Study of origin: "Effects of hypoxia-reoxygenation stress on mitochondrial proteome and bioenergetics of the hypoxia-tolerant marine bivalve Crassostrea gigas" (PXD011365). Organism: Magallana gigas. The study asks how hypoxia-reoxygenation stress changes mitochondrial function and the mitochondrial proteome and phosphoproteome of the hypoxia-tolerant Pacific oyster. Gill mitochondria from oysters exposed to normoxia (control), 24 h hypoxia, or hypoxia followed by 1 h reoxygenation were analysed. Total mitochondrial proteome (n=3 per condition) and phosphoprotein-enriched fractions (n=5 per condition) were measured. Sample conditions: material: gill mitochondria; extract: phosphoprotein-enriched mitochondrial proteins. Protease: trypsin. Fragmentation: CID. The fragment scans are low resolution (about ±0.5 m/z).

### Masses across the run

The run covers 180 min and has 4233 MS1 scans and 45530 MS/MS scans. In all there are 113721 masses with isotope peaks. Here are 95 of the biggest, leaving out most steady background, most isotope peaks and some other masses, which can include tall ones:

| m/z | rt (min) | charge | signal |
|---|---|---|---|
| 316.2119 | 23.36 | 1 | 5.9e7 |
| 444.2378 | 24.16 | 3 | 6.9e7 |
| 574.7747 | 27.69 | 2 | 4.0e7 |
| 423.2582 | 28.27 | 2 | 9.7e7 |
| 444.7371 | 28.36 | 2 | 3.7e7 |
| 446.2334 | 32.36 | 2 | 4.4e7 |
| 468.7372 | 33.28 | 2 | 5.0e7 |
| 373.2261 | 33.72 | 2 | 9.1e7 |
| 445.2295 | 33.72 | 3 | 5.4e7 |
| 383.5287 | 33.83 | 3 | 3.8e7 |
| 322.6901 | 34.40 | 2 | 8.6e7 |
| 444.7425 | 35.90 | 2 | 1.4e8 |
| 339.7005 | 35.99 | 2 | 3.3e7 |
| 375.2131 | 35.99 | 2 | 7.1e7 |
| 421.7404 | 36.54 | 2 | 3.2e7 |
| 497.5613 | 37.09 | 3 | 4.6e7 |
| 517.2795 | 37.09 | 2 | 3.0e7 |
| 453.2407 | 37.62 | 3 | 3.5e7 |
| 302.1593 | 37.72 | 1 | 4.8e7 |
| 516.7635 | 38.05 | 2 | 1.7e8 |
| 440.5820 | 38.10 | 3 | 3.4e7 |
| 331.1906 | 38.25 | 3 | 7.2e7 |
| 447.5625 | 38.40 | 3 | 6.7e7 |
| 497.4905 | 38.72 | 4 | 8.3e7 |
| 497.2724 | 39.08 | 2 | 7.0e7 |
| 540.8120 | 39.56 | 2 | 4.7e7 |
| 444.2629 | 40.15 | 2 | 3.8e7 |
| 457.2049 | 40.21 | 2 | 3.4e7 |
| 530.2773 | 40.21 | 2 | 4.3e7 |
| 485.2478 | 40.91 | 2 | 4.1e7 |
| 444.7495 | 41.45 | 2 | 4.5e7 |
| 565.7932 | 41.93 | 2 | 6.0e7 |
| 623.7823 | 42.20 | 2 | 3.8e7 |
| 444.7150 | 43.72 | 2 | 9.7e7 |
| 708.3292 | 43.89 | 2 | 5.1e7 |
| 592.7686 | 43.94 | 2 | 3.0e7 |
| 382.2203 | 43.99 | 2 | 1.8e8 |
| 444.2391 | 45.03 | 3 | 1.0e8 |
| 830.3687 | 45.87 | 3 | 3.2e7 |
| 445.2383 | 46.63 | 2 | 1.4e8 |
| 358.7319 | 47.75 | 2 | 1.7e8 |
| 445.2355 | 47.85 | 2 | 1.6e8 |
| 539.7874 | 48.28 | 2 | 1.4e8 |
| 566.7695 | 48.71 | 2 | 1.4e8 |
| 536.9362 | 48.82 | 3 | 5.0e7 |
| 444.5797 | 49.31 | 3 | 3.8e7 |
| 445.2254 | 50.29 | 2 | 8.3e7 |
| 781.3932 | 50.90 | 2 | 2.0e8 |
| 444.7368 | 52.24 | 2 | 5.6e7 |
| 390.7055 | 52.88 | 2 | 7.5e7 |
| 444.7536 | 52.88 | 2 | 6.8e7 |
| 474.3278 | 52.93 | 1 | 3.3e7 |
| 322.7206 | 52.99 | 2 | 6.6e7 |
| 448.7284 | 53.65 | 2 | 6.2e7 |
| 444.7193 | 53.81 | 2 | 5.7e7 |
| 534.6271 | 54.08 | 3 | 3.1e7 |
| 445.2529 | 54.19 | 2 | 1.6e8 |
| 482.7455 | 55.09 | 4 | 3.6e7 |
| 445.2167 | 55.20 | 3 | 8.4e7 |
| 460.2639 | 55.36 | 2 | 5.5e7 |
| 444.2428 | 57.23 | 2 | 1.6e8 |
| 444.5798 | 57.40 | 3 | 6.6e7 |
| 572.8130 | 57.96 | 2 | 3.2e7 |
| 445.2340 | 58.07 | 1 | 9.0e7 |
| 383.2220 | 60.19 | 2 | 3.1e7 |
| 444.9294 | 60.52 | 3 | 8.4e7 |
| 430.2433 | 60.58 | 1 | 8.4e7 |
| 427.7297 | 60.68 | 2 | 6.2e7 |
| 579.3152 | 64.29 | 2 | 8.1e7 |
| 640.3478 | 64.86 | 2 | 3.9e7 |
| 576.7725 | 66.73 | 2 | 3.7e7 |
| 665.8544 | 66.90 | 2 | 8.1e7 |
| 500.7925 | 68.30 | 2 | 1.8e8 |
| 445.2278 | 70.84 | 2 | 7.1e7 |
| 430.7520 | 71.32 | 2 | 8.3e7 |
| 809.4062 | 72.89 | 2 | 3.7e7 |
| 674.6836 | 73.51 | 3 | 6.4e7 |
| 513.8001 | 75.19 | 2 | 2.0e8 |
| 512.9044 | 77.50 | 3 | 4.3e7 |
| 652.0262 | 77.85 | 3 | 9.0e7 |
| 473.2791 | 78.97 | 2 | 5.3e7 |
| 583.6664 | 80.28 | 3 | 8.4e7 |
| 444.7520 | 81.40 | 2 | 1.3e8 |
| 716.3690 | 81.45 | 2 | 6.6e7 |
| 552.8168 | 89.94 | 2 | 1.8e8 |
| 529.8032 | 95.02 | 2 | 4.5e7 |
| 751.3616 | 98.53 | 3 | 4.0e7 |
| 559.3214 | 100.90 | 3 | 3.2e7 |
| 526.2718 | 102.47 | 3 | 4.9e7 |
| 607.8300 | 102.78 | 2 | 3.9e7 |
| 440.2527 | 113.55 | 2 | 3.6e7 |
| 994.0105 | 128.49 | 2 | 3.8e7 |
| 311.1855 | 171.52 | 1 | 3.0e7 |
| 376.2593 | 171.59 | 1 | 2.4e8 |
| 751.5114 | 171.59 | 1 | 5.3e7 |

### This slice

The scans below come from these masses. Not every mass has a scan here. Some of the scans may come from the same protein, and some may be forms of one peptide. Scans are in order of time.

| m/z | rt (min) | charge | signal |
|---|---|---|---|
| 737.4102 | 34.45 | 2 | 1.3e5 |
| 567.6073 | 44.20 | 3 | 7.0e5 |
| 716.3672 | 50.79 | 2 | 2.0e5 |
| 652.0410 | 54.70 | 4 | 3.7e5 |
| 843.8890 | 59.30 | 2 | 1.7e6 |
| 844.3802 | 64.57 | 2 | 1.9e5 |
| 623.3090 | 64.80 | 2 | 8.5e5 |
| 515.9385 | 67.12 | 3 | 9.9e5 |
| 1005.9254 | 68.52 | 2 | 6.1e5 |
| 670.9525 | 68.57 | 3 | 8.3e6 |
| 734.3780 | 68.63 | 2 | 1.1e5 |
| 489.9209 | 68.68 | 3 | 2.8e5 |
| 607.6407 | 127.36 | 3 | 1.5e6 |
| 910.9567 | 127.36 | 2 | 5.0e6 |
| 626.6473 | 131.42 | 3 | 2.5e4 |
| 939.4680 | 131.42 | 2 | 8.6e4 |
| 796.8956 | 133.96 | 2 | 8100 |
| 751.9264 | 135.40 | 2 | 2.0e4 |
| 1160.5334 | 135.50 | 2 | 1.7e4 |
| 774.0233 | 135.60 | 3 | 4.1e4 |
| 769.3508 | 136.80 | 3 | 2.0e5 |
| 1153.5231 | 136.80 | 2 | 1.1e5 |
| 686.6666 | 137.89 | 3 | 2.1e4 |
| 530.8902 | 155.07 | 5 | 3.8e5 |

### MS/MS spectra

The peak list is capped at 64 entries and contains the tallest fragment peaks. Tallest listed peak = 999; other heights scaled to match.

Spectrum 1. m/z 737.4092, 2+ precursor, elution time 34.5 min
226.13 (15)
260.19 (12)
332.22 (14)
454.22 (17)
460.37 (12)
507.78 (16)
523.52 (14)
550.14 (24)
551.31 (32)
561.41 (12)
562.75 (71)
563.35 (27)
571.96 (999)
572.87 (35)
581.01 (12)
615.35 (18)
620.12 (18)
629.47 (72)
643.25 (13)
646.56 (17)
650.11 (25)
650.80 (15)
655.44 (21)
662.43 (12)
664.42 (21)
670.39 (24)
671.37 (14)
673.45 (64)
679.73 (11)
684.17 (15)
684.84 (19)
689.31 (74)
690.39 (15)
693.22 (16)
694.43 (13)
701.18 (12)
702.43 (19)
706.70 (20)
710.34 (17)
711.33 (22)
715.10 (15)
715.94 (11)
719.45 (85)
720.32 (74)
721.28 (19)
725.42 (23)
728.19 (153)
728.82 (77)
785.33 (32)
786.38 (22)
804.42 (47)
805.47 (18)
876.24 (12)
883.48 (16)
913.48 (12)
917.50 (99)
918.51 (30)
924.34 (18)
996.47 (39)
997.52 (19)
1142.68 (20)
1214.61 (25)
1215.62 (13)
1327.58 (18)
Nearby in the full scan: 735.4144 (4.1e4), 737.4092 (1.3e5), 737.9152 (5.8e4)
Fragment annotation: y6 = 689.31; y7 = 804.42; y8 = 917.50; y10 = 1142.68; y10^2 = 571.96; y11^2 = 629.47; b6 = 670.39; b7 = 785.33; b11 = 1214.61; b12^2 = 664.42; b9-H2O = 996.47; precursor-H2O^2 = 728.19; y6 iso1 = 690.39; y7 iso1 = 805.47; y8 iso1 = 918.51; b11 iso1 = 1215.62
Leading candidate: SEDPKIDKTTVLK, 99%

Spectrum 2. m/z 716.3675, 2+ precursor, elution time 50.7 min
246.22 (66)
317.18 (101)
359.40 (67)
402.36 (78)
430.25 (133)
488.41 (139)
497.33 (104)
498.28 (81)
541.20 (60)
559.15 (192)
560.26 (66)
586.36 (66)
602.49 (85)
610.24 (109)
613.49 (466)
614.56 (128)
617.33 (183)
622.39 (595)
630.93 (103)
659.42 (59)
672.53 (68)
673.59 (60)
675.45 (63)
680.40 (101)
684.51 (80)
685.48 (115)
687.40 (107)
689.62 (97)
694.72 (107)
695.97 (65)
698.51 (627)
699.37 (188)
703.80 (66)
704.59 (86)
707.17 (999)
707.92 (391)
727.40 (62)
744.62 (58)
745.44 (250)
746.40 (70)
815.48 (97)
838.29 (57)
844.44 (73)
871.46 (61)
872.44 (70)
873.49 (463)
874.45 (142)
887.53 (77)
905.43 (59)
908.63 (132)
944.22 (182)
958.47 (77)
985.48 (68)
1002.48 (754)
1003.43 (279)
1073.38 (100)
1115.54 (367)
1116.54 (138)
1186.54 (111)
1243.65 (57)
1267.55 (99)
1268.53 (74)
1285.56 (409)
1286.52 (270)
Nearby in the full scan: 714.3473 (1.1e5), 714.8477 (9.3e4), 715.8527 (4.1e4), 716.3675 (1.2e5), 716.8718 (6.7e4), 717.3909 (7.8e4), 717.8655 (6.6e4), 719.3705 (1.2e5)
Fragment annotation: y2 = 246.22; y3 = 359.40; y4 = 488.41; y5 = 617.33; y6 = 745.44; y7 = 873.49; y8 = 1002.48; y9 = 1115.54; y10 = 1243.65; y10^2 = 622.39; b3 = 317.18; b4 = 430.25; b5 = 559.15; b6 = 687.40; b7 = 815.48; b9 = 1073.38; b10 = 1186.54; b11 = 1285.56; y6-H2O = 727.40; y8-NH3 = 985.48; y10-H2O^2 = 613.49; b5-H2O = 541.20; b11-H2O = 1267.55; a4 = 402.36; precursor-H2O^2 = 707.17; b5 iso1 = 560.26; y6 iso1 = 746.40; y7 iso1 = 874.45; y8 iso1 = 1003.43; y9 iso1 = 1116.54; b11 iso1 = 1286.52
Leading candidate: STQIEQQEELVK, 99%

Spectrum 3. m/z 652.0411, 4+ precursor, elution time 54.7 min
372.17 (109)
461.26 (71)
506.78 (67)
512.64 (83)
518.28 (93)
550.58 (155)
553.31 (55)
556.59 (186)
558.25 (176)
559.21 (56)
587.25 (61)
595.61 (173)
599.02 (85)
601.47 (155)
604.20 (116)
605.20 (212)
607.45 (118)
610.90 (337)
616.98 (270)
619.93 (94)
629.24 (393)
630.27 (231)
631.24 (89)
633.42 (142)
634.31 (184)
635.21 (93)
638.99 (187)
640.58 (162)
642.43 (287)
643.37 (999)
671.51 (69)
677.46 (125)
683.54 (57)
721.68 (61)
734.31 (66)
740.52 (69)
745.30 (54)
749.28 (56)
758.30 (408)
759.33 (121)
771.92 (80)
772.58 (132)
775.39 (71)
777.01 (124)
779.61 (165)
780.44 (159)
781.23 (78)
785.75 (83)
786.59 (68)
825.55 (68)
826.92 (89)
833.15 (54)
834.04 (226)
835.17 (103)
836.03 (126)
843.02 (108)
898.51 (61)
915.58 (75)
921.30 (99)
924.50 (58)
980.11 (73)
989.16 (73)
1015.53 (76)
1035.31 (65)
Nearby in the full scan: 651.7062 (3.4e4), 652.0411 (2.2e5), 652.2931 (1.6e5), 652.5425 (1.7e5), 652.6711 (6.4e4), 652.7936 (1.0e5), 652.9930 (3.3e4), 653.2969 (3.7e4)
Fragment annotation: y3 = 372.17; y4 = 558.25; y5 = 629.24; y6 = 758.30; y7 = 921.30; y7^2 = 461.26; y8 = 1035.31; y13^2 = 826.92; b11^2 = 671.51; b13^2 = 785.75; b14^2 = 843.02; b15^2 = 924.50; b16^2 = 989.16; b13-H2O^2 = 777.01; b14-H2O^2 = 834.04; y4 iso1 = 559.21; y6 iso1 = 759.33
Leading candidate: EHLSKNEDKYPTQNYEAWSEH, 90%

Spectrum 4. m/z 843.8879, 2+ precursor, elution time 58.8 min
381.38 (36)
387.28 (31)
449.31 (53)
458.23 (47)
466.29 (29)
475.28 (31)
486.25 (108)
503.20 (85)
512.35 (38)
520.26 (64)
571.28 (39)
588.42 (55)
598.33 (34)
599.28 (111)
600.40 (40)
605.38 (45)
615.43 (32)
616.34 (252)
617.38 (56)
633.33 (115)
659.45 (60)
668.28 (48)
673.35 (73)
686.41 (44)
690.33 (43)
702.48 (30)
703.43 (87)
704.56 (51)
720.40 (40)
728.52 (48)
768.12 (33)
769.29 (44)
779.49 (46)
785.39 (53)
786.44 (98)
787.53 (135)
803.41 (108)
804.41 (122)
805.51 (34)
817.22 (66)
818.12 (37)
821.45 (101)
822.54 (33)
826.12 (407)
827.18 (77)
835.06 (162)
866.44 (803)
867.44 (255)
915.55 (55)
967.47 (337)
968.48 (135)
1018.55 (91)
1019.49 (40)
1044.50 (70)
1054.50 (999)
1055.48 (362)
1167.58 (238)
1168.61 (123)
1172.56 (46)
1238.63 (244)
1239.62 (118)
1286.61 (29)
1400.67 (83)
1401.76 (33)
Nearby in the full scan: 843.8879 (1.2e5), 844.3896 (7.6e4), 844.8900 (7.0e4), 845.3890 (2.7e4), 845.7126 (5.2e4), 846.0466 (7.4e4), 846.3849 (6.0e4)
Fragment annotation: y3 = 466.29; y5 = 668.28; y6 = 769.29; y7 = 866.44; y8 = 967.47; y9 = 1054.50; y10 = 1167.58; y11 = 1238.63; b5 = 520.26; b6 = 633.33; b7 = 720.40; b8 = 821.45; b10 = 1019.49; b5-NH3 = 503.20; b6-H2O = 615.43; b6-NH3 = 616.34; b7-H2O = 702.48; b7-NH3 = 703.43; b8-H2O = 803.41; b8-NH3 = 804.41; a6 = 605.38; precursor-H2O^2 = 835.06; b6-NH3 iso1 = 617.38; b7-NH3 iso1 = 704.56; b8-NH3 iso1 = 805.51; b8 iso1 = 822.54; y7 iso1 = 867.44; y8 iso1 = 968.48; y9 iso1 = 1055.48; y10 iso1 = 1168.61; y11 iso1 = 1239.62
Leading candidate: NNGYAISTPTSDQYR, 99%

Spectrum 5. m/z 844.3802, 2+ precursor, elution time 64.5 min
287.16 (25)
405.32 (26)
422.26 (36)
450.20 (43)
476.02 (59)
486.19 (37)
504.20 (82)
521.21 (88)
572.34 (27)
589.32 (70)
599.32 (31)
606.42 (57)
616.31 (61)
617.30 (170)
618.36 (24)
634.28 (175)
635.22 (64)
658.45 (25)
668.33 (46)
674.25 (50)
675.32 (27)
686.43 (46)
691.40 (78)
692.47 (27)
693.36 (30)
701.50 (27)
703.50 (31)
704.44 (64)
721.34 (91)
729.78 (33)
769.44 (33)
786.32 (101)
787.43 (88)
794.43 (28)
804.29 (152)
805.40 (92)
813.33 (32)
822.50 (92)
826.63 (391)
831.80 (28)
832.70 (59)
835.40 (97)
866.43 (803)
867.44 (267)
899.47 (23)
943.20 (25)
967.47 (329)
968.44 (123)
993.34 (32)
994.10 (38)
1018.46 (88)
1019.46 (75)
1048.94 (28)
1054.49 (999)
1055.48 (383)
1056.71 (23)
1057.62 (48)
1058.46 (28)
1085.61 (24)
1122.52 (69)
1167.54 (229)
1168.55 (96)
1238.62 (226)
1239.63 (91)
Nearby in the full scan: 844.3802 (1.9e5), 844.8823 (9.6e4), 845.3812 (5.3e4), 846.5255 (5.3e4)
Relative to scan 4, the neutral mass is about 0.98 Da heavier. Shared peaks include that scan's y5, y6, y7, y8, y9, y10 and y11.
Fragment annotation: y5 = 668.33; y6 = 769.44; y7 = 866.43; y8 = 967.47; y9 = 1054.49; y10 = 1167.54; y11 = 1238.62; y12^2 = 701.50; b3 = 287.16; b4 = 450.20; b5 = 521.21; b6 = 634.28; b7 = 721.34; b8 = 822.50; b5-NH3 = 504.20; b6-H2O = 616.31; b6-NH3 = 617.30; b8-H2O = 804.29; a4 = 422.26; a7 = 693.36; a8 = 794.43; precursor-H2O^2 = 835.40; b6-NH3 iso1 = 618.36; b6 iso1 = 635.22; y7 iso1 = 867.44; y8 iso1 = 968.44; y9 iso1 = 1055.48; y10 iso1 = 1168.55; y11 iso1 = 1239.63
Leading candidate: NN(+0.98)GYAISTPTSDQYR, 95%

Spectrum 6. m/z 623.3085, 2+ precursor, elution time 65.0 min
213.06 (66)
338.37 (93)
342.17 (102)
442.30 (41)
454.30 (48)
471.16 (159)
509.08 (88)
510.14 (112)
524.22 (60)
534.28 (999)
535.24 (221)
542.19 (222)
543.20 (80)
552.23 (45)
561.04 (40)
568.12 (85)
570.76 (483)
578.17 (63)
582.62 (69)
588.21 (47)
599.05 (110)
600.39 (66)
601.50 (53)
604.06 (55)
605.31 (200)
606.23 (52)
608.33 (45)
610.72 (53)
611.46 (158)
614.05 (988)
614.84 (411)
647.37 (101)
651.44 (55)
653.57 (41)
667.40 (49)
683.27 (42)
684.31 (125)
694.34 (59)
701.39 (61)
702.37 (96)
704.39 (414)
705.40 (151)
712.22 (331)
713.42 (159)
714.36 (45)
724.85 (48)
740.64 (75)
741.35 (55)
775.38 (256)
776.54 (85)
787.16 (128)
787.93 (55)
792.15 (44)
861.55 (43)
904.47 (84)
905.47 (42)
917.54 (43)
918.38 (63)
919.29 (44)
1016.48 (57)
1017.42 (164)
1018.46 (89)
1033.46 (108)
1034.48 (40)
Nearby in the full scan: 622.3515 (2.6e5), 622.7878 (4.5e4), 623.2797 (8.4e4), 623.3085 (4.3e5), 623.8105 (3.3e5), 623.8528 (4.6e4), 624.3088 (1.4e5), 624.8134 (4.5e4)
Fragment annotation: y4 = 534.28; y5 = 647.37; y6 = 704.39; y7 = 775.38; y8 = 904.47; y9 = 1033.46; b2 = 213.06; b3 = 342.17; b4 = 471.16; b5 = 542.19; b7 = 712.22; y9-NH3 = 1016.48; b5-H2O = 524.22; b7-H2O = 694.34; a7 = 684.31; precursor-H2O^2 = 614.05; y4 iso1 = 535.24; b5 iso1 = 543.20; y6 iso1 = 705.40; b7 iso1 = 713.42; y7 iso1 = 776.54; y8 iso1 = 905.47; y9 iso1 = 1034.48
Leading candidate: PDEEAGIPVYR, 99%

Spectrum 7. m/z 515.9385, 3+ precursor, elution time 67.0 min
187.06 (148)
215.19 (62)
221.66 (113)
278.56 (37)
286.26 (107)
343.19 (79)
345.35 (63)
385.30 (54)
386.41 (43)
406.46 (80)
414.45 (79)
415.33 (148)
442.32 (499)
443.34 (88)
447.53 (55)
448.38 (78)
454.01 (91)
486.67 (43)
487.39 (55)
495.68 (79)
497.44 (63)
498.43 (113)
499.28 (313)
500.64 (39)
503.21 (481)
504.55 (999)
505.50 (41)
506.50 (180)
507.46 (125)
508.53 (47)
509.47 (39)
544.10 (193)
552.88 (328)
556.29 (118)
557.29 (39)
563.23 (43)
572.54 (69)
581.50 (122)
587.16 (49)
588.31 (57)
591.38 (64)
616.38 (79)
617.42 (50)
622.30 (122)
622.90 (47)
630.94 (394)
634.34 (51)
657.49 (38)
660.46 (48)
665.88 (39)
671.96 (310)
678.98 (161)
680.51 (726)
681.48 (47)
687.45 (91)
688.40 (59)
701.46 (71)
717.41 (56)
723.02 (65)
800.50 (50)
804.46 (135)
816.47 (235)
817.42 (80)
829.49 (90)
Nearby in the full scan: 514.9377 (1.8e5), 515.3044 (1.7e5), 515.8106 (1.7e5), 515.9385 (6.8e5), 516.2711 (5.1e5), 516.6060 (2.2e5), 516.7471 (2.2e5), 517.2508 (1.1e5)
Fragment annotation: y3 = 345.35; y4 = 442.32; y4^2 = 221.66; y5 = 556.29; y10^2 = 581.50; y11^2 = 630.94; y12^2 = 680.51; y12^3 = 454.01; b2 = 187.06; b3 = 286.26; b4 = 385.30; b6 = 660.46; b10^2 = 552.88; y4 iso1 = 443.34; y5 iso1 = 557.29
Leading candidate: GEVVKFDTNNPIGR, 99%

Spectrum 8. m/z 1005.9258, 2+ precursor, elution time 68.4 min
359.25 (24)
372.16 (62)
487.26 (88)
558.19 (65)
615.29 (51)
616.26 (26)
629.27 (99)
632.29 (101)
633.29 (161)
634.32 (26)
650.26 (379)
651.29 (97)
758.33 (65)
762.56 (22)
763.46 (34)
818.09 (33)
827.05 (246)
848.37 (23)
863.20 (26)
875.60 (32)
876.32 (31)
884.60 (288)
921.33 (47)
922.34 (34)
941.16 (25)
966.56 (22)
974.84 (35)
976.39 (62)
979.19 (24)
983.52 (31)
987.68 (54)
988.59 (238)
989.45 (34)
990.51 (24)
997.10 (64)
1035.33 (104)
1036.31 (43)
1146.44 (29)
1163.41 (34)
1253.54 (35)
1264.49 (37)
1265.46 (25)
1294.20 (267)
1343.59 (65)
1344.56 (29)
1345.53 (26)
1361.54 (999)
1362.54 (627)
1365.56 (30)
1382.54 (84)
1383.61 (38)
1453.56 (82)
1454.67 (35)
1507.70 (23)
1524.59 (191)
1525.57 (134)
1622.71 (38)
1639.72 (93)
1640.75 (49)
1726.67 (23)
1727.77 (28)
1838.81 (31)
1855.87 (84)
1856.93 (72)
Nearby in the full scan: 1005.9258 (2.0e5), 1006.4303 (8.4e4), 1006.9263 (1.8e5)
Compared with scan 3, the neutral mass is about 594.30 Da lighter. Recurring here: scan 3's y3, y4, y5, y6, y7, y8 and y13^2.
Fragment annotation: y3 = 372.16; y4 = 558.19; y5 = 629.27; y6 = 758.33; y7 = 921.33; y8 = 1035.33; y9 = 1163.41; y10 = 1264.49; y11 = 1361.54; y12 = 1524.59; y13^2 = 827.05; y14^2 = 884.60; b4 = 487.26; b5 = 650.26; b7 = 848.37; b8 = 976.39; b10 = 1253.54; b11 = 1382.54; b12 = 1453.56; b13 = 1639.72; b14 = 1726.67; b15 = 1855.87; y9-NH3 = 1146.44; y11-H2O = 1343.59; b5-H2O = 632.29; b5-NH3 = 633.29; b11-NH3 = 1365.56; b13-NH3 = 1622.71; b15-NH3 = 1838.81; precursor-H2O^2 = 997.10; b5-NH3 iso1 = 634.32; b5 iso1 = 651.29; y7 iso1 = 922.34; y8 iso1 = 1036.31; y10 iso1 = 1265.46; y11 iso1 = 1362.54; b11 iso1 = 1383.61; b12 iso1 = 1454.67; y12 iso1 = 1525.57; b13 iso1 = 1640.75; b14 iso1 = 1727.77; b15 iso1 = 1856.93
Leading candidate: NEDKYPTQNYEAWSEH, 99%

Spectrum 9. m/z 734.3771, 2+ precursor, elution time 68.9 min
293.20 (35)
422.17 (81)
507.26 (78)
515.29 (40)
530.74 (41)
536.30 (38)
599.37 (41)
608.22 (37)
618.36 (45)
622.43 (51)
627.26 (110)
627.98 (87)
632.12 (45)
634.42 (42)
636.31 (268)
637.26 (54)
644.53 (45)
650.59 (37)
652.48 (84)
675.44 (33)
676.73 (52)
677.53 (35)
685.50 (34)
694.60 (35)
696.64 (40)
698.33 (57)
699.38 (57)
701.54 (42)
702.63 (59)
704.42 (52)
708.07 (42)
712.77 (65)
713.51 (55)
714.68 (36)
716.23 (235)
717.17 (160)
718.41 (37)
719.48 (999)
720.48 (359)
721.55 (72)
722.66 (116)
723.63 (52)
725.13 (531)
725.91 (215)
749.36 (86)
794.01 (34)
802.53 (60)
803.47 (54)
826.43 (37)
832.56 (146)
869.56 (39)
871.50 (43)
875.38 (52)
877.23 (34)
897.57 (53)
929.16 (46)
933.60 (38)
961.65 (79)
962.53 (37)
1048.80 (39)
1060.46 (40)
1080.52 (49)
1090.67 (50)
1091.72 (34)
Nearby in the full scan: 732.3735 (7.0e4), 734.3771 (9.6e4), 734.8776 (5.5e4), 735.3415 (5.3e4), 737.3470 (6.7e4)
Fragment annotation: y5 = 622.43; y6 = 719.48; y7 = 832.56; y8 = 961.65; y9 = 1090.67; y10^2 = 627.26; b4 = 507.26; b5 = 636.31; b6 = 749.36; b9 = 1080.52; b11-H2O^2 = 652.48; a5 = 608.22; precursor-H2O^2 = 725.13; b5 iso1 = 637.26; y6 iso1 = 720.48; y8 iso1 = 962.53; y9 iso1 = 1091.72
Leading candidate: DVYEEIPPHLQK, 99%

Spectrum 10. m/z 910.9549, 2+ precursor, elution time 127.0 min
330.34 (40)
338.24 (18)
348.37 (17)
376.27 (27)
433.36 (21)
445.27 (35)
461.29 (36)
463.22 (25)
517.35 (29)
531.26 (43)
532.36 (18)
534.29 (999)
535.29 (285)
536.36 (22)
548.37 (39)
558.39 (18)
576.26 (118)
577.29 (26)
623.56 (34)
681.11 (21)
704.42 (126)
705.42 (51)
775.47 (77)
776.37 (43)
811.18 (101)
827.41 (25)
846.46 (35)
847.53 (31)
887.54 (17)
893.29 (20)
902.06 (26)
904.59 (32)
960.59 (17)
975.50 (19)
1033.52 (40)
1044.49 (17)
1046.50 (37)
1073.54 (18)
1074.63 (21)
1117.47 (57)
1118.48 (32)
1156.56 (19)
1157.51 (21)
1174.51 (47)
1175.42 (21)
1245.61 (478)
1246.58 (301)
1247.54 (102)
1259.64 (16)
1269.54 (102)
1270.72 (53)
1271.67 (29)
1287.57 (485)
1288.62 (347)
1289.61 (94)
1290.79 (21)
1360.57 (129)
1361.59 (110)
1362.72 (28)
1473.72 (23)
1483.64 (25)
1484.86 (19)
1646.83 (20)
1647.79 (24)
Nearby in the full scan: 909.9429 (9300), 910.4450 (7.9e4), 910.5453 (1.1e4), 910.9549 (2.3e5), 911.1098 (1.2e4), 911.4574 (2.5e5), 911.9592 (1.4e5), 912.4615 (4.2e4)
Against scan 6, the neutral mass is about 575.29 Da heavier. The peaks in common include scan 6's y4, y6, y7, y8 and y9. Shifted by that mass: that scan's b4 to 1046.50 (b9 here), b5 to 1117.47 (b10 here), b7 to 1287.57 (b12 here).
Fragment annotation: y2 = 338.24; y4 = 534.29; y6 = 704.42; y7 = 775.47; y8 = 904.59; y9 = 1033.52; y11 = 1245.61; y12 = 1360.57; y13 = 1473.72; y14^2 = 811.18; b4 = 461.29; b5 = 576.26; b9 = 1046.50; b10 = 1117.47; b11 = 1174.51; b12 = 1287.57; b14 = 1483.64; b15 = 1646.83; b11-H2O = 1156.56; b11-NH3 = 1157.51; b12-H2O = 1269.54; a4 = 433.36; a5 = 548.37; precursor-H2O^2 = 902.06; y4 iso1 = 535.29; b5 iso1 = 577.29; y6 iso1 = 705.42; y7 iso1 = 776.37; b10 iso1 = 1118.48; b11 iso1 = 1175.42; y11 iso1 = 1246.58; b12-H2O iso1 = 1270.72; b12 iso1 = 1288.62; y12 iso1 = 1361.59; b15 iso1 = 1647.79
Leading candidate: LSFLDPDEEAGIPVYR, 99%

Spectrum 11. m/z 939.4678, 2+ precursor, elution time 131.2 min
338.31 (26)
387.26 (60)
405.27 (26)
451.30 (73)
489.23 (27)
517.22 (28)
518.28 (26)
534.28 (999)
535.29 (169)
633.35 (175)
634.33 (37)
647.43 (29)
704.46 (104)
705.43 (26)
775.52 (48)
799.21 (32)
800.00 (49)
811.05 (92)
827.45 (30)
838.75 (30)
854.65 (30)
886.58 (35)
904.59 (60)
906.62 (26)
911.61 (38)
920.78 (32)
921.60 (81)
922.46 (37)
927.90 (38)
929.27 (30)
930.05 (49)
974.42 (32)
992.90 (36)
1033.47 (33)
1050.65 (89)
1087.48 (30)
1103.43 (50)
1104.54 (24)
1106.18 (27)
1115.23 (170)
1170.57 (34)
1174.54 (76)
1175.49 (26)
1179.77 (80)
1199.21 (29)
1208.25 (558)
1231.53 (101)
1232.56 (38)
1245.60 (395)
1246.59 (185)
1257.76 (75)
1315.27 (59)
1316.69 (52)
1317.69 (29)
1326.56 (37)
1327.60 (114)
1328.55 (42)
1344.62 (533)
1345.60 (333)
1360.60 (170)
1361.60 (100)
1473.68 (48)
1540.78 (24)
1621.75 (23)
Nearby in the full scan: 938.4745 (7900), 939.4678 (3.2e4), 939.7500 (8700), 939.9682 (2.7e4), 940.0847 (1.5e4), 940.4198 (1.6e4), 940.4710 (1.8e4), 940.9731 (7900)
Compared with scan 10, this peptide measures about 57.03 Da heavier. Shared peaks include scan 10's y6, y7, y8, y9, y11, y12, y13 and y14^2. Shifted by that mass: that scan's b4 to 518.28, b5 to 633.35, b9 to 1103.43, b10 to 1174.54, b11 to 1231.53.
Fragment annotation: y2 = 338.31; y4 = 534.28; y5 = 647.43; y6 = 704.46; y7 = 775.52; y8 = 904.59; y9 = 1033.47; y11 = 1245.60; y12 = 1360.60; y13 = 1473.68; y14^2 = 811.05; b3 = 405.27; b4 = 518.28; b5 = 633.35; b8 = 974.42; b9 = 1103.43; b10 = 1174.54; b11 = 1231.53; b12 = 1344.62; b14 = 1540.78; y8-H2O = 886.58; b3-H2O = 387.26; b7-H2O = 827.45; b12-H2O = 1326.56; b12-NH3 = 1327.60; a12 = 1316.69; y4 iso1 = 535.29; b5 iso1 = 634.33; y6 iso1 = 705.43; b9 iso1 = 1104.54; b10 iso1 = 1175.49; b11 iso1 = 1232.56; y11 iso1 = 1246.59; b12-NH3 iso1 = 1328.55; b12 iso1 = 1345.60; y12 iso1 = 1361.60
Leading candidate: (+57.02)-LSFLDPDEEAGIPVYR, 85%

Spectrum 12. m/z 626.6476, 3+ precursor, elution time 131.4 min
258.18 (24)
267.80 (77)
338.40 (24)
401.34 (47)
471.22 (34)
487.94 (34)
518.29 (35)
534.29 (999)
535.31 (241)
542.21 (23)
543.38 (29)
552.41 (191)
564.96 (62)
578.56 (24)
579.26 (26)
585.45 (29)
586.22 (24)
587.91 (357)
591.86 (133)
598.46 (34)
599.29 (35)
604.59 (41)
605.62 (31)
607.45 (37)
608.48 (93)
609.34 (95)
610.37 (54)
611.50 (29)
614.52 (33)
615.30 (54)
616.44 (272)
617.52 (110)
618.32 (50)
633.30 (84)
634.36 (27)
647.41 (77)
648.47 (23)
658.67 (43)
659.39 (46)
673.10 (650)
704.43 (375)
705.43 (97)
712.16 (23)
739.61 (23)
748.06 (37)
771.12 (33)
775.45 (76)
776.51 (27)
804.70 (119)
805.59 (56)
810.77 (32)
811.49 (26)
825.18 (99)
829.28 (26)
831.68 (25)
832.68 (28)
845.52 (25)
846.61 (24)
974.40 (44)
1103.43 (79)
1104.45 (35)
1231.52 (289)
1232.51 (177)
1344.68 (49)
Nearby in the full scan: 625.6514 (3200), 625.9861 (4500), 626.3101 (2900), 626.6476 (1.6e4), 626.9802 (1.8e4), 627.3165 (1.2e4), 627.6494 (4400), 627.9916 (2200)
The same neutral mass as scan 11, at another charge and at about the same time. The peaks in common include that scan's b8, b9, b11, b12, y4, y5, y6 and y7.
Fragment annotation: y4 = 534.29; y5 = 647.41; y6 = 704.43; y7 = 775.45; b2 = 258.18; b4 = 518.29; b5 = 633.30; b8 = 974.40; b9 = 1103.43; b9^2 = 552.41; b10^2 = 587.91; b11 = 1231.52; b11^2 = 616.44; b12 = 1344.68; b12^2 = 673.10; b5-H2O = 615.30; y4 iso1 = 535.31; b5 iso1 = 634.36; y5 iso1 = 648.47; y6 iso1 = 705.43; y7 iso1 = 776.51; b9 iso1 = 1104.45; b11 iso1 = 1232.51
Leading candidate: (+57.02)-LSFLDPDEEAGIPVYR, 70%

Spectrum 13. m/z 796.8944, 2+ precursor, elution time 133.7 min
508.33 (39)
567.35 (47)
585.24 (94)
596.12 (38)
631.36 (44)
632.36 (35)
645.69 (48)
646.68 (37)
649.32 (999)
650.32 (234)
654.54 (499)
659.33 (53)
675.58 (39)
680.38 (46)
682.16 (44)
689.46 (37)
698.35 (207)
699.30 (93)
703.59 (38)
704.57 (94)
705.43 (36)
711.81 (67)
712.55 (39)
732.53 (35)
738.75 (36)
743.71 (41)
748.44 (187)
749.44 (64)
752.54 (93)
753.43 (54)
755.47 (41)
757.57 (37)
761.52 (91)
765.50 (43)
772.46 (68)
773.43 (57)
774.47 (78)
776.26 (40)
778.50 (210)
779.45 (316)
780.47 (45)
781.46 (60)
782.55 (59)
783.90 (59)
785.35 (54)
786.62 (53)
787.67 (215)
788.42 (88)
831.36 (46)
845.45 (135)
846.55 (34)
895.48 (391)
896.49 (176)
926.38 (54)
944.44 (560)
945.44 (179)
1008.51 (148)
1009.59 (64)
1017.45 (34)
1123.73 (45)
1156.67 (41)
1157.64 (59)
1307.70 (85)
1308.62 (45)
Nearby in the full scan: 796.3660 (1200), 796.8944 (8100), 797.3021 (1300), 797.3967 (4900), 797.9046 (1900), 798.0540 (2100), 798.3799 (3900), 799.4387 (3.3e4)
Fragment annotation: y5 = 649.32; y6 = 748.44; y7 = 895.48; y8 = 1008.51; y9 = 1123.73; y11 = 1307.70; y11^2 = 654.54; y12^2 = 711.81; b6 = 585.24; b7 = 698.35; b8 = 845.45; b9 = 944.44; y5-H2O = 631.36; b6-H2O = 567.35; b7-H2O = 680.38; b9-H2O = 926.38; precursor-H2O^2 = 787.67; y5 iso1 = 650.32; b7 iso1 = 699.30; y6 iso1 = 749.44; b8 iso1 = 846.55; y7 iso1 = 896.49; b9 iso1 = 945.44; y8 iso1 = 1009.59; y11 iso1 = 1308.62
Leading candidate: IGDPSDIFVPFEEK, 99%

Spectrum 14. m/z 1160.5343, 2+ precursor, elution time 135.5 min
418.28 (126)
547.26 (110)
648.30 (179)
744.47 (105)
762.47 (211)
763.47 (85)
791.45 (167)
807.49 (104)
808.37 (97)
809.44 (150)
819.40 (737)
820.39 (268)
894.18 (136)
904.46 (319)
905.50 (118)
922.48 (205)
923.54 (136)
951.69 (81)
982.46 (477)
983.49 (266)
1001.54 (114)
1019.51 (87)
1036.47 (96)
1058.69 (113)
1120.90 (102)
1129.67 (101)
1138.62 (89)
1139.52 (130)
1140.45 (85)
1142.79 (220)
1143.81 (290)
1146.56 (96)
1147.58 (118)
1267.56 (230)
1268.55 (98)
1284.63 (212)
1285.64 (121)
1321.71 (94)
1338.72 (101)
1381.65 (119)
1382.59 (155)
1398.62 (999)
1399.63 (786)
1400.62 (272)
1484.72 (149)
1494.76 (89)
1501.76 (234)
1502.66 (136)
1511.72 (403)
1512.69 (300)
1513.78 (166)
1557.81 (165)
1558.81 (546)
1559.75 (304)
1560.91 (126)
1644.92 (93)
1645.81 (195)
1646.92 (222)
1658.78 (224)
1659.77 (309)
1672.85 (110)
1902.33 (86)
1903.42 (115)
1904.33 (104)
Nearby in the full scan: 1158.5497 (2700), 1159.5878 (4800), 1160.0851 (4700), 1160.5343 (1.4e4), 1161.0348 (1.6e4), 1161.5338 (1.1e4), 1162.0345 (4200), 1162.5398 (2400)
Fragment annotation: y4 = 418.28; y5 = 547.26; y6 = 648.30; y7 = 762.47; y8 = 819.40; y9 = 982.46; y11 = 1284.63; y12 = 1398.62; y13 = 1511.72; y14 = 1658.78; y15^2 = 894.18; y16^2 = 951.69; y18^2 = 1058.69; b7 = 809.44; b8 = 922.48; b9 = 1036.47; b11 = 1338.72; b12 = 1501.76; b13 = 1558.81; b14 = 1672.85; y7-H2O = 744.47; y10-NH3 = 1139.52; y11-NH3 = 1267.56; y12-NH3 = 1381.65; b7-H2O = 791.45; b8-H2O = 904.46; b9-NH3 = 1019.51; b10-H2O = 1146.56; b10-NH3 = 1147.58; b11-NH3 = 1321.71; b12-NH3 = 1484.72; y7 iso1 = 763.47; y8 iso1 = 820.39; b8 iso1 = 923.54; y9 iso1 = 983.49; y10-NH3 iso1 = 1140.45; y11-NH3 iso1 = 1268.55; y11 iso1 = 1285.64; y12 iso1 = 1399.63; b12 iso1 = 1502.66; y13 iso1 = 1512.69; b13 iso1 = 1559.75
Leading candidate: GFTLDQFINQC(+71.04)YGNTEDVGK, 75%

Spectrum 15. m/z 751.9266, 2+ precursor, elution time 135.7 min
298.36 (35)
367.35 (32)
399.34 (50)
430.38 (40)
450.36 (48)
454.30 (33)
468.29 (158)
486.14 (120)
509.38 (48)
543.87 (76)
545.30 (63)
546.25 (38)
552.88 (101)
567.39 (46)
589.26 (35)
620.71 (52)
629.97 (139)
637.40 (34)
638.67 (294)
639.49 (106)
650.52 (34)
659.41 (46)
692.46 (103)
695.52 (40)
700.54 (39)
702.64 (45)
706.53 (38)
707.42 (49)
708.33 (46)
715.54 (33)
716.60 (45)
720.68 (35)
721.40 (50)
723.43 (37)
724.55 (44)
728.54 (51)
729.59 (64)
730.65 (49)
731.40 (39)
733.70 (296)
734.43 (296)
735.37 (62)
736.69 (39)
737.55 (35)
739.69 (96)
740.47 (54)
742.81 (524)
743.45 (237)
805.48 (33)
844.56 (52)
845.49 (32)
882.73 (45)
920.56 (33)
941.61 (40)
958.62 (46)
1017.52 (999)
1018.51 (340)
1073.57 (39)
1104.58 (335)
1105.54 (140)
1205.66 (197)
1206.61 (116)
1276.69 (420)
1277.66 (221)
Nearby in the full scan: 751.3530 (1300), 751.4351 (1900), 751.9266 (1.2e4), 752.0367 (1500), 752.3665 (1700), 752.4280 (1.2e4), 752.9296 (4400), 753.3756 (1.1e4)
Fragment annotation: y4 = 430.38; y5 = 545.30; y6 = 692.46; y7 = 805.48; y8 = 920.56; y9 = 1017.52; y9^2 = 509.38; y10 = 1104.58; y10^2 = 552.88; y11 = 1205.66; y12 = 1276.69; y12^2 = 638.67; y13^2 = 695.52; b4 = 399.34; b5 = 486.14; b9 = 958.62; b10 = 1073.57; y12-H2O^2 = 629.97; b5-H2O = 468.29; precursor-H2O^2 = 742.81; y9 iso1 = 1018.51; y10 iso1 = 1105.54; y11 iso1 = 1206.61; y12 iso1 = 1277.66
Leading candidate: LIATSPDLFDGILK, 99%

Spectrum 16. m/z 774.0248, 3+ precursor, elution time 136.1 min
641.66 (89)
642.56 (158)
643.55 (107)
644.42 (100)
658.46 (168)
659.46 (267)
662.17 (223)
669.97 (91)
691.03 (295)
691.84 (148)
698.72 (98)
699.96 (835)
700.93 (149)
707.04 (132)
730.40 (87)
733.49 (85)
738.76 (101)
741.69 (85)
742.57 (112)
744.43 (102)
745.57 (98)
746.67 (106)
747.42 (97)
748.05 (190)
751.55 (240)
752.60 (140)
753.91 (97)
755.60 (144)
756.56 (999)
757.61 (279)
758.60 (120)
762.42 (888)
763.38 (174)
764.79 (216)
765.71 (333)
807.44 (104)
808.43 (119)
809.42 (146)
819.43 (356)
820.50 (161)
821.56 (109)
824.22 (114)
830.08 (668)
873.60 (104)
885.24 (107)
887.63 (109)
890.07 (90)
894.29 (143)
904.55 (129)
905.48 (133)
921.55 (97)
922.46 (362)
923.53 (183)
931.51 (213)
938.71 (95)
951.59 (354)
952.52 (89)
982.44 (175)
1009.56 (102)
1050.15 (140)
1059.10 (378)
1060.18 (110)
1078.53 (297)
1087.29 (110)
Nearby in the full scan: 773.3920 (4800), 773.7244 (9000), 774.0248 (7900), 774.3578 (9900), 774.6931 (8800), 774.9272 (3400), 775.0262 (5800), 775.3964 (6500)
Fragment annotation: y7 = 762.42; y8 = 819.43; y9 = 982.44; y12^2 = 699.96; y13^2 = 756.56; y14^2 = 830.08; y16^2 = 951.59; b6 = 662.17; b7 = 809.42; b8 = 922.46; b11^2 = 669.97; b12^2 = 751.55; b15^2 = 887.63; b17^2 = 1009.56; y7 iso1 = 763.38; y8 iso1 = 820.50; b8 iso1 = 923.53
Leading candidate: GFTLDQFINQC(+71.04)YGNTEDVGK, 40%

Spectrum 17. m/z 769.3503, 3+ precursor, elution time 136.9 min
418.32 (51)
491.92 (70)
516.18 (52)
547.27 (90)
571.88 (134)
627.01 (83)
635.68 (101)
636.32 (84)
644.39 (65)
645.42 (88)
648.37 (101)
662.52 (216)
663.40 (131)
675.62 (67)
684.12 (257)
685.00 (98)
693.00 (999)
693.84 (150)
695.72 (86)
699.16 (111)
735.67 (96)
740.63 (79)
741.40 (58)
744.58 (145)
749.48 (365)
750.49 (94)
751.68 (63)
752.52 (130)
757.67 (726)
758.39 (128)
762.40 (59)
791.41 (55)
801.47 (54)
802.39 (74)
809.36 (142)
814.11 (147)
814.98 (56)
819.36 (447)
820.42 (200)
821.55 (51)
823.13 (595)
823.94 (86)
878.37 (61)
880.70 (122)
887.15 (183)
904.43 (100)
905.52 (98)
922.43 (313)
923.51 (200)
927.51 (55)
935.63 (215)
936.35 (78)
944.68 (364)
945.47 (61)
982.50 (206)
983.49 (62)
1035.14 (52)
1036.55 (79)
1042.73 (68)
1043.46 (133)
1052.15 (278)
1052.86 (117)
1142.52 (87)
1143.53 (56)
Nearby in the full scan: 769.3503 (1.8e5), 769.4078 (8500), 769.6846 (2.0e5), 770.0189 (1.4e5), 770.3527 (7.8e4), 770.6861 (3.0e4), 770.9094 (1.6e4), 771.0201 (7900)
Fragment annotation: y4 = 418.32; y5 = 547.27; y6 = 648.37; y7 = 762.40; y8 = 819.36; y9 = 982.50; y10 = 1142.52; y10^2 = 571.88; y11^2 = 635.68; y12^2 = 693.00; y13^2 = 749.48; y14^2 = 823.13; y15^2 = 887.15; y16^2 = 944.68; b7 = 809.36; b8 = 922.43; b9 = 1036.55; b12^2 = 744.58; b15^2 = 880.70; b18^2 = 1052.15; y8-NH3 = 802.39; b5-H2O = 516.18; b6-H2O = 644.39; b7-H2O = 791.41; b8-H2O = 904.43; y8 iso1 = 820.42; b8 iso1 = 923.51; y9 iso1 = 983.49; y10 iso1 = 1143.53
Leading candidate: GFTLDQFINQC(+57.02)YGNTEDVGK, 99%

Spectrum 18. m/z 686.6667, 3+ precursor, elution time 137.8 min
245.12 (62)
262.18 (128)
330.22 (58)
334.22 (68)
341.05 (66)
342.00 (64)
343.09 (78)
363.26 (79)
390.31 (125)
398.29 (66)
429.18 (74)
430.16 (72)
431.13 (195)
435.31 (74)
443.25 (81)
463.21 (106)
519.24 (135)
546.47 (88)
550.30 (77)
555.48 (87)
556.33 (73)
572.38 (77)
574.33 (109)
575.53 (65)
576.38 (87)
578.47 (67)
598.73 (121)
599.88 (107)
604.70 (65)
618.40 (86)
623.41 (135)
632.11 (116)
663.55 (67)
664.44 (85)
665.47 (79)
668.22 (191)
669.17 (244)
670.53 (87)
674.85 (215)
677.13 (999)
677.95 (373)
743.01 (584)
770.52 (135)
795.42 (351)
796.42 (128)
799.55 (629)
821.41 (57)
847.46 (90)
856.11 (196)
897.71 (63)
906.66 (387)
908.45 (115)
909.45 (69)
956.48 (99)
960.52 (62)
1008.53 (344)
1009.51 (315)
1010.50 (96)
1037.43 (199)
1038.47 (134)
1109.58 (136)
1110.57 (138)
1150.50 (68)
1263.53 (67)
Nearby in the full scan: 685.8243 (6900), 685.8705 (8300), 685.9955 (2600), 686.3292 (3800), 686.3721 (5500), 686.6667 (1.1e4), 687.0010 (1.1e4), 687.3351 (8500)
Fragment annotation: y3 = 390.31; y4 = 519.24; y6 = 795.42; y6^2 = 398.29; y7 = 908.45; y12^2 = 743.01; y13^2 = 799.55; y14^2 = 856.11; y15^2 = 906.66; b5 = 574.33; b10 = 1150.50; b11 = 1263.53; b13^2 = 770.52; y5-H2O = 664.44; y15-H2O^2 = 897.71; b3-H2O = 330.22; b4-H2O = 443.25; b11-H2O^2 = 623.41; y6 iso1 = 796.42; y7 iso1 = 909.45
Leading candidate: DMTLLN(+0.98)SMDKILYESQR, 90%

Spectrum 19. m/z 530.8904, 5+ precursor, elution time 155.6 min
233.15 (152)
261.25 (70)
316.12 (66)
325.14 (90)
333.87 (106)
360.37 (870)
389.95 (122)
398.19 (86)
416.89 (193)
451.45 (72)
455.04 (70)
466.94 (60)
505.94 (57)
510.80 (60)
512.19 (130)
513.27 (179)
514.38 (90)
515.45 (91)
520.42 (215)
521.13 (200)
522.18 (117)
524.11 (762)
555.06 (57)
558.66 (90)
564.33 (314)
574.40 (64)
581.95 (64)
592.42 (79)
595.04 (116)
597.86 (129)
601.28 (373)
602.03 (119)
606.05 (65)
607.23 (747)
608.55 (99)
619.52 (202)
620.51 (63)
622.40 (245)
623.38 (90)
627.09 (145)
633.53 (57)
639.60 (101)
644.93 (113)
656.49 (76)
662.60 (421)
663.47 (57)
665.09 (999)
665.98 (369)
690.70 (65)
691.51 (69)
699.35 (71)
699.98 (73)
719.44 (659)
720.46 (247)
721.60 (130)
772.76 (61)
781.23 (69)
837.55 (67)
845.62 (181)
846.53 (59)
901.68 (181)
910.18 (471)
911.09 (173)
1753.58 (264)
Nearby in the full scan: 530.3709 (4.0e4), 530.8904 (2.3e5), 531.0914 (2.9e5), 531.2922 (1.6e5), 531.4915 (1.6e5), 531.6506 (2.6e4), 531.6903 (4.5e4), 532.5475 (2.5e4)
Fragment annotation: y5 = 622.40; y6 = 719.44; y6^2 = 360.37; y7^2 = 416.89; y14^3 = 581.95; y15^3 = 619.52; y16^3 = 662.60; b6^2 = 333.87; b7^2 = 398.19; b8^2 = 455.04; b10^2 = 592.42; b12^2 = 699.35; b12^3 = 466.94; b13^2 = 781.23; b13^3 = 521.13; b14^2 = 845.62; b14^3 = 564.33; b15^2 = 910.18; b15^3 = 607.23; b16^3 = 644.93; y5 iso1 = 623.38; y6 iso1 = 720.46
Leading candidate: KKPNPTELFKDVYEEIPPHLQK, 99%

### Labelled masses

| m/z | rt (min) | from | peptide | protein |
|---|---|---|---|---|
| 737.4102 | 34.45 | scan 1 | SEDPKIDKTTVLK | 2-oxoisovalerate dehydrogenase subunit alpha (K1S4J4) |
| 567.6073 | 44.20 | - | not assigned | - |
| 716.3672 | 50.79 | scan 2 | STQIEQQEELVK | Phosphorylase b kinase regulatory subunit (A0A8W8JN43) |
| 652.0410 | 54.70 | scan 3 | EHLSKNEDKYPTQNYEAWSEH | 2-oxoisovalerate dehydrogenase subunit alpha (K1S4J4) |
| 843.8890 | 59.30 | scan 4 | NNGYAISTPTSDQYR | 2-oxoisovalerate dehydrogenase subunit alpha (K1S4J4) |
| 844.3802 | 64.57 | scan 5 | NN(+0.98)GYAISTPTSDQYR | 2-oxoisovalerate dehydrogenase subunit alpha (K1S4J4) |
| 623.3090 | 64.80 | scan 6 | PDEEAGIPVYR | 2-oxoisovalerate dehydrogenase subunit alpha (K1S4J4) |
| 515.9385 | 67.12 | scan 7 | GEVVKFDTNNPIGR | 2-oxoisovalerate dehydrogenase subunit alpha (K1S4J4) |
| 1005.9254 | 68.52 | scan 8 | NEDKYPTQNYEAWSEH | 2-oxoisovalerate dehydrogenase subunit alpha (K1S4J4) |
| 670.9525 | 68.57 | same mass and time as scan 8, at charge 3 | NEDKYPTQNYEAWSEH | 2-oxoisovalerate dehydrogenase subunit alpha (K1S4J4) |
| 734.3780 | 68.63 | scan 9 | DVYEEIPPHLQK | 2-oxoisovalerate dehydrogenase subunit alpha (K1S4J4) |
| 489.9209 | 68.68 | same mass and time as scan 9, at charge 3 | DVYEEIPPHLQK | 2-oxoisovalerate dehydrogenase subunit alpha (K1S4J4) |
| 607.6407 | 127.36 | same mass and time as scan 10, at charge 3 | LSFLDPDEEAGIPVYR | 2-oxoisovalerate dehydrogenase subunit alpha (K1S4J4) |
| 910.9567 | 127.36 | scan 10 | LSFLDPDEEAGIPVYR | 2-oxoisovalerate dehydrogenase subunit alpha (K1S4J4) |
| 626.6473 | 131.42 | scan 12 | (+57.02)-LSFLDPDEEAGIPVYR (uncertain) | 2-oxoisovalerate dehydrogenase subunit alpha (K1S4J4), if the peptide is right |
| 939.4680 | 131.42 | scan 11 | (+57.02)-LSFLDPDEEAGIPVYR | 2-oxoisovalerate dehydrogenase subunit alpha (K1S4J4) |
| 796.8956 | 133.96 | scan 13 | IGDPSDIFVPFEEK | Phosphorylase b kinase regulatory subunit (A0A8W8JN43) |
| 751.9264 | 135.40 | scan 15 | LIATSPDLFDGILK | Phosphorylase b kinase regulatory subunit (A0A8W8JN43) |
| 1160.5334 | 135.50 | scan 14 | GFTLDQFINQC(+71.04)YGNTEDVGK (uncertain) | 2-oxoisovalerate dehydrogenase subunit alpha (K1S4J4), if the peptide is right |
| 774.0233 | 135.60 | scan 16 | GFTLDQFINQC(+71.04)YGNTEDVGK (only a guess) | 2-oxoisovalerate dehydrogenase subunit alpha (K1S4J4), if the peptide is right |
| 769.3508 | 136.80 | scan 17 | GFTLDQFINQC(+57.02)YGNTEDVGK | 2-oxoisovalerate dehydrogenase subunit alpha (K1S4J4) |
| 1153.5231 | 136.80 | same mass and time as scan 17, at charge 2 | GFTLDQFINQC(+57.02)YGNTEDVGK | 2-oxoisovalerate dehydrogenase subunit alpha (K1S4J4) |
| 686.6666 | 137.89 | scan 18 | DMTLLN(+0.98)SMDKILYESQR | 2-oxoisovalerate dehydrogenase subunit alpha (K1S4J4) |
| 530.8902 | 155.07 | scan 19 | KKPNPTELFKDVYEEIPPHLQK | 2-oxoisovalerate dehydrogenase subunit alpha (K1S4J4) |

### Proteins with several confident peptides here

- Scans 1, 3, 4, 5, 6, 7, 8, 9, 10, 11, 17, 18 and 19: 11 peptides of 2-oxoisovalerate dehydrogenase subunit alpha (CGI_10024793, K1S4J4, Magallana gigas). These scans cover residues 52-67, 79-91, 95-111, 155-174, 253-267, 336-349, 387-408 and 415-435 of its 435 residues. Scans 12, 14 and 16 may belong here too.
- Scans 2, 13 and 15: 3 peptides of Phosphorylase b kinase regulatory subunit (A0A8W8JN43, Magallana gigas). These scans cover residues 46-57, 685-698 and 869-882 of its 1102 residues.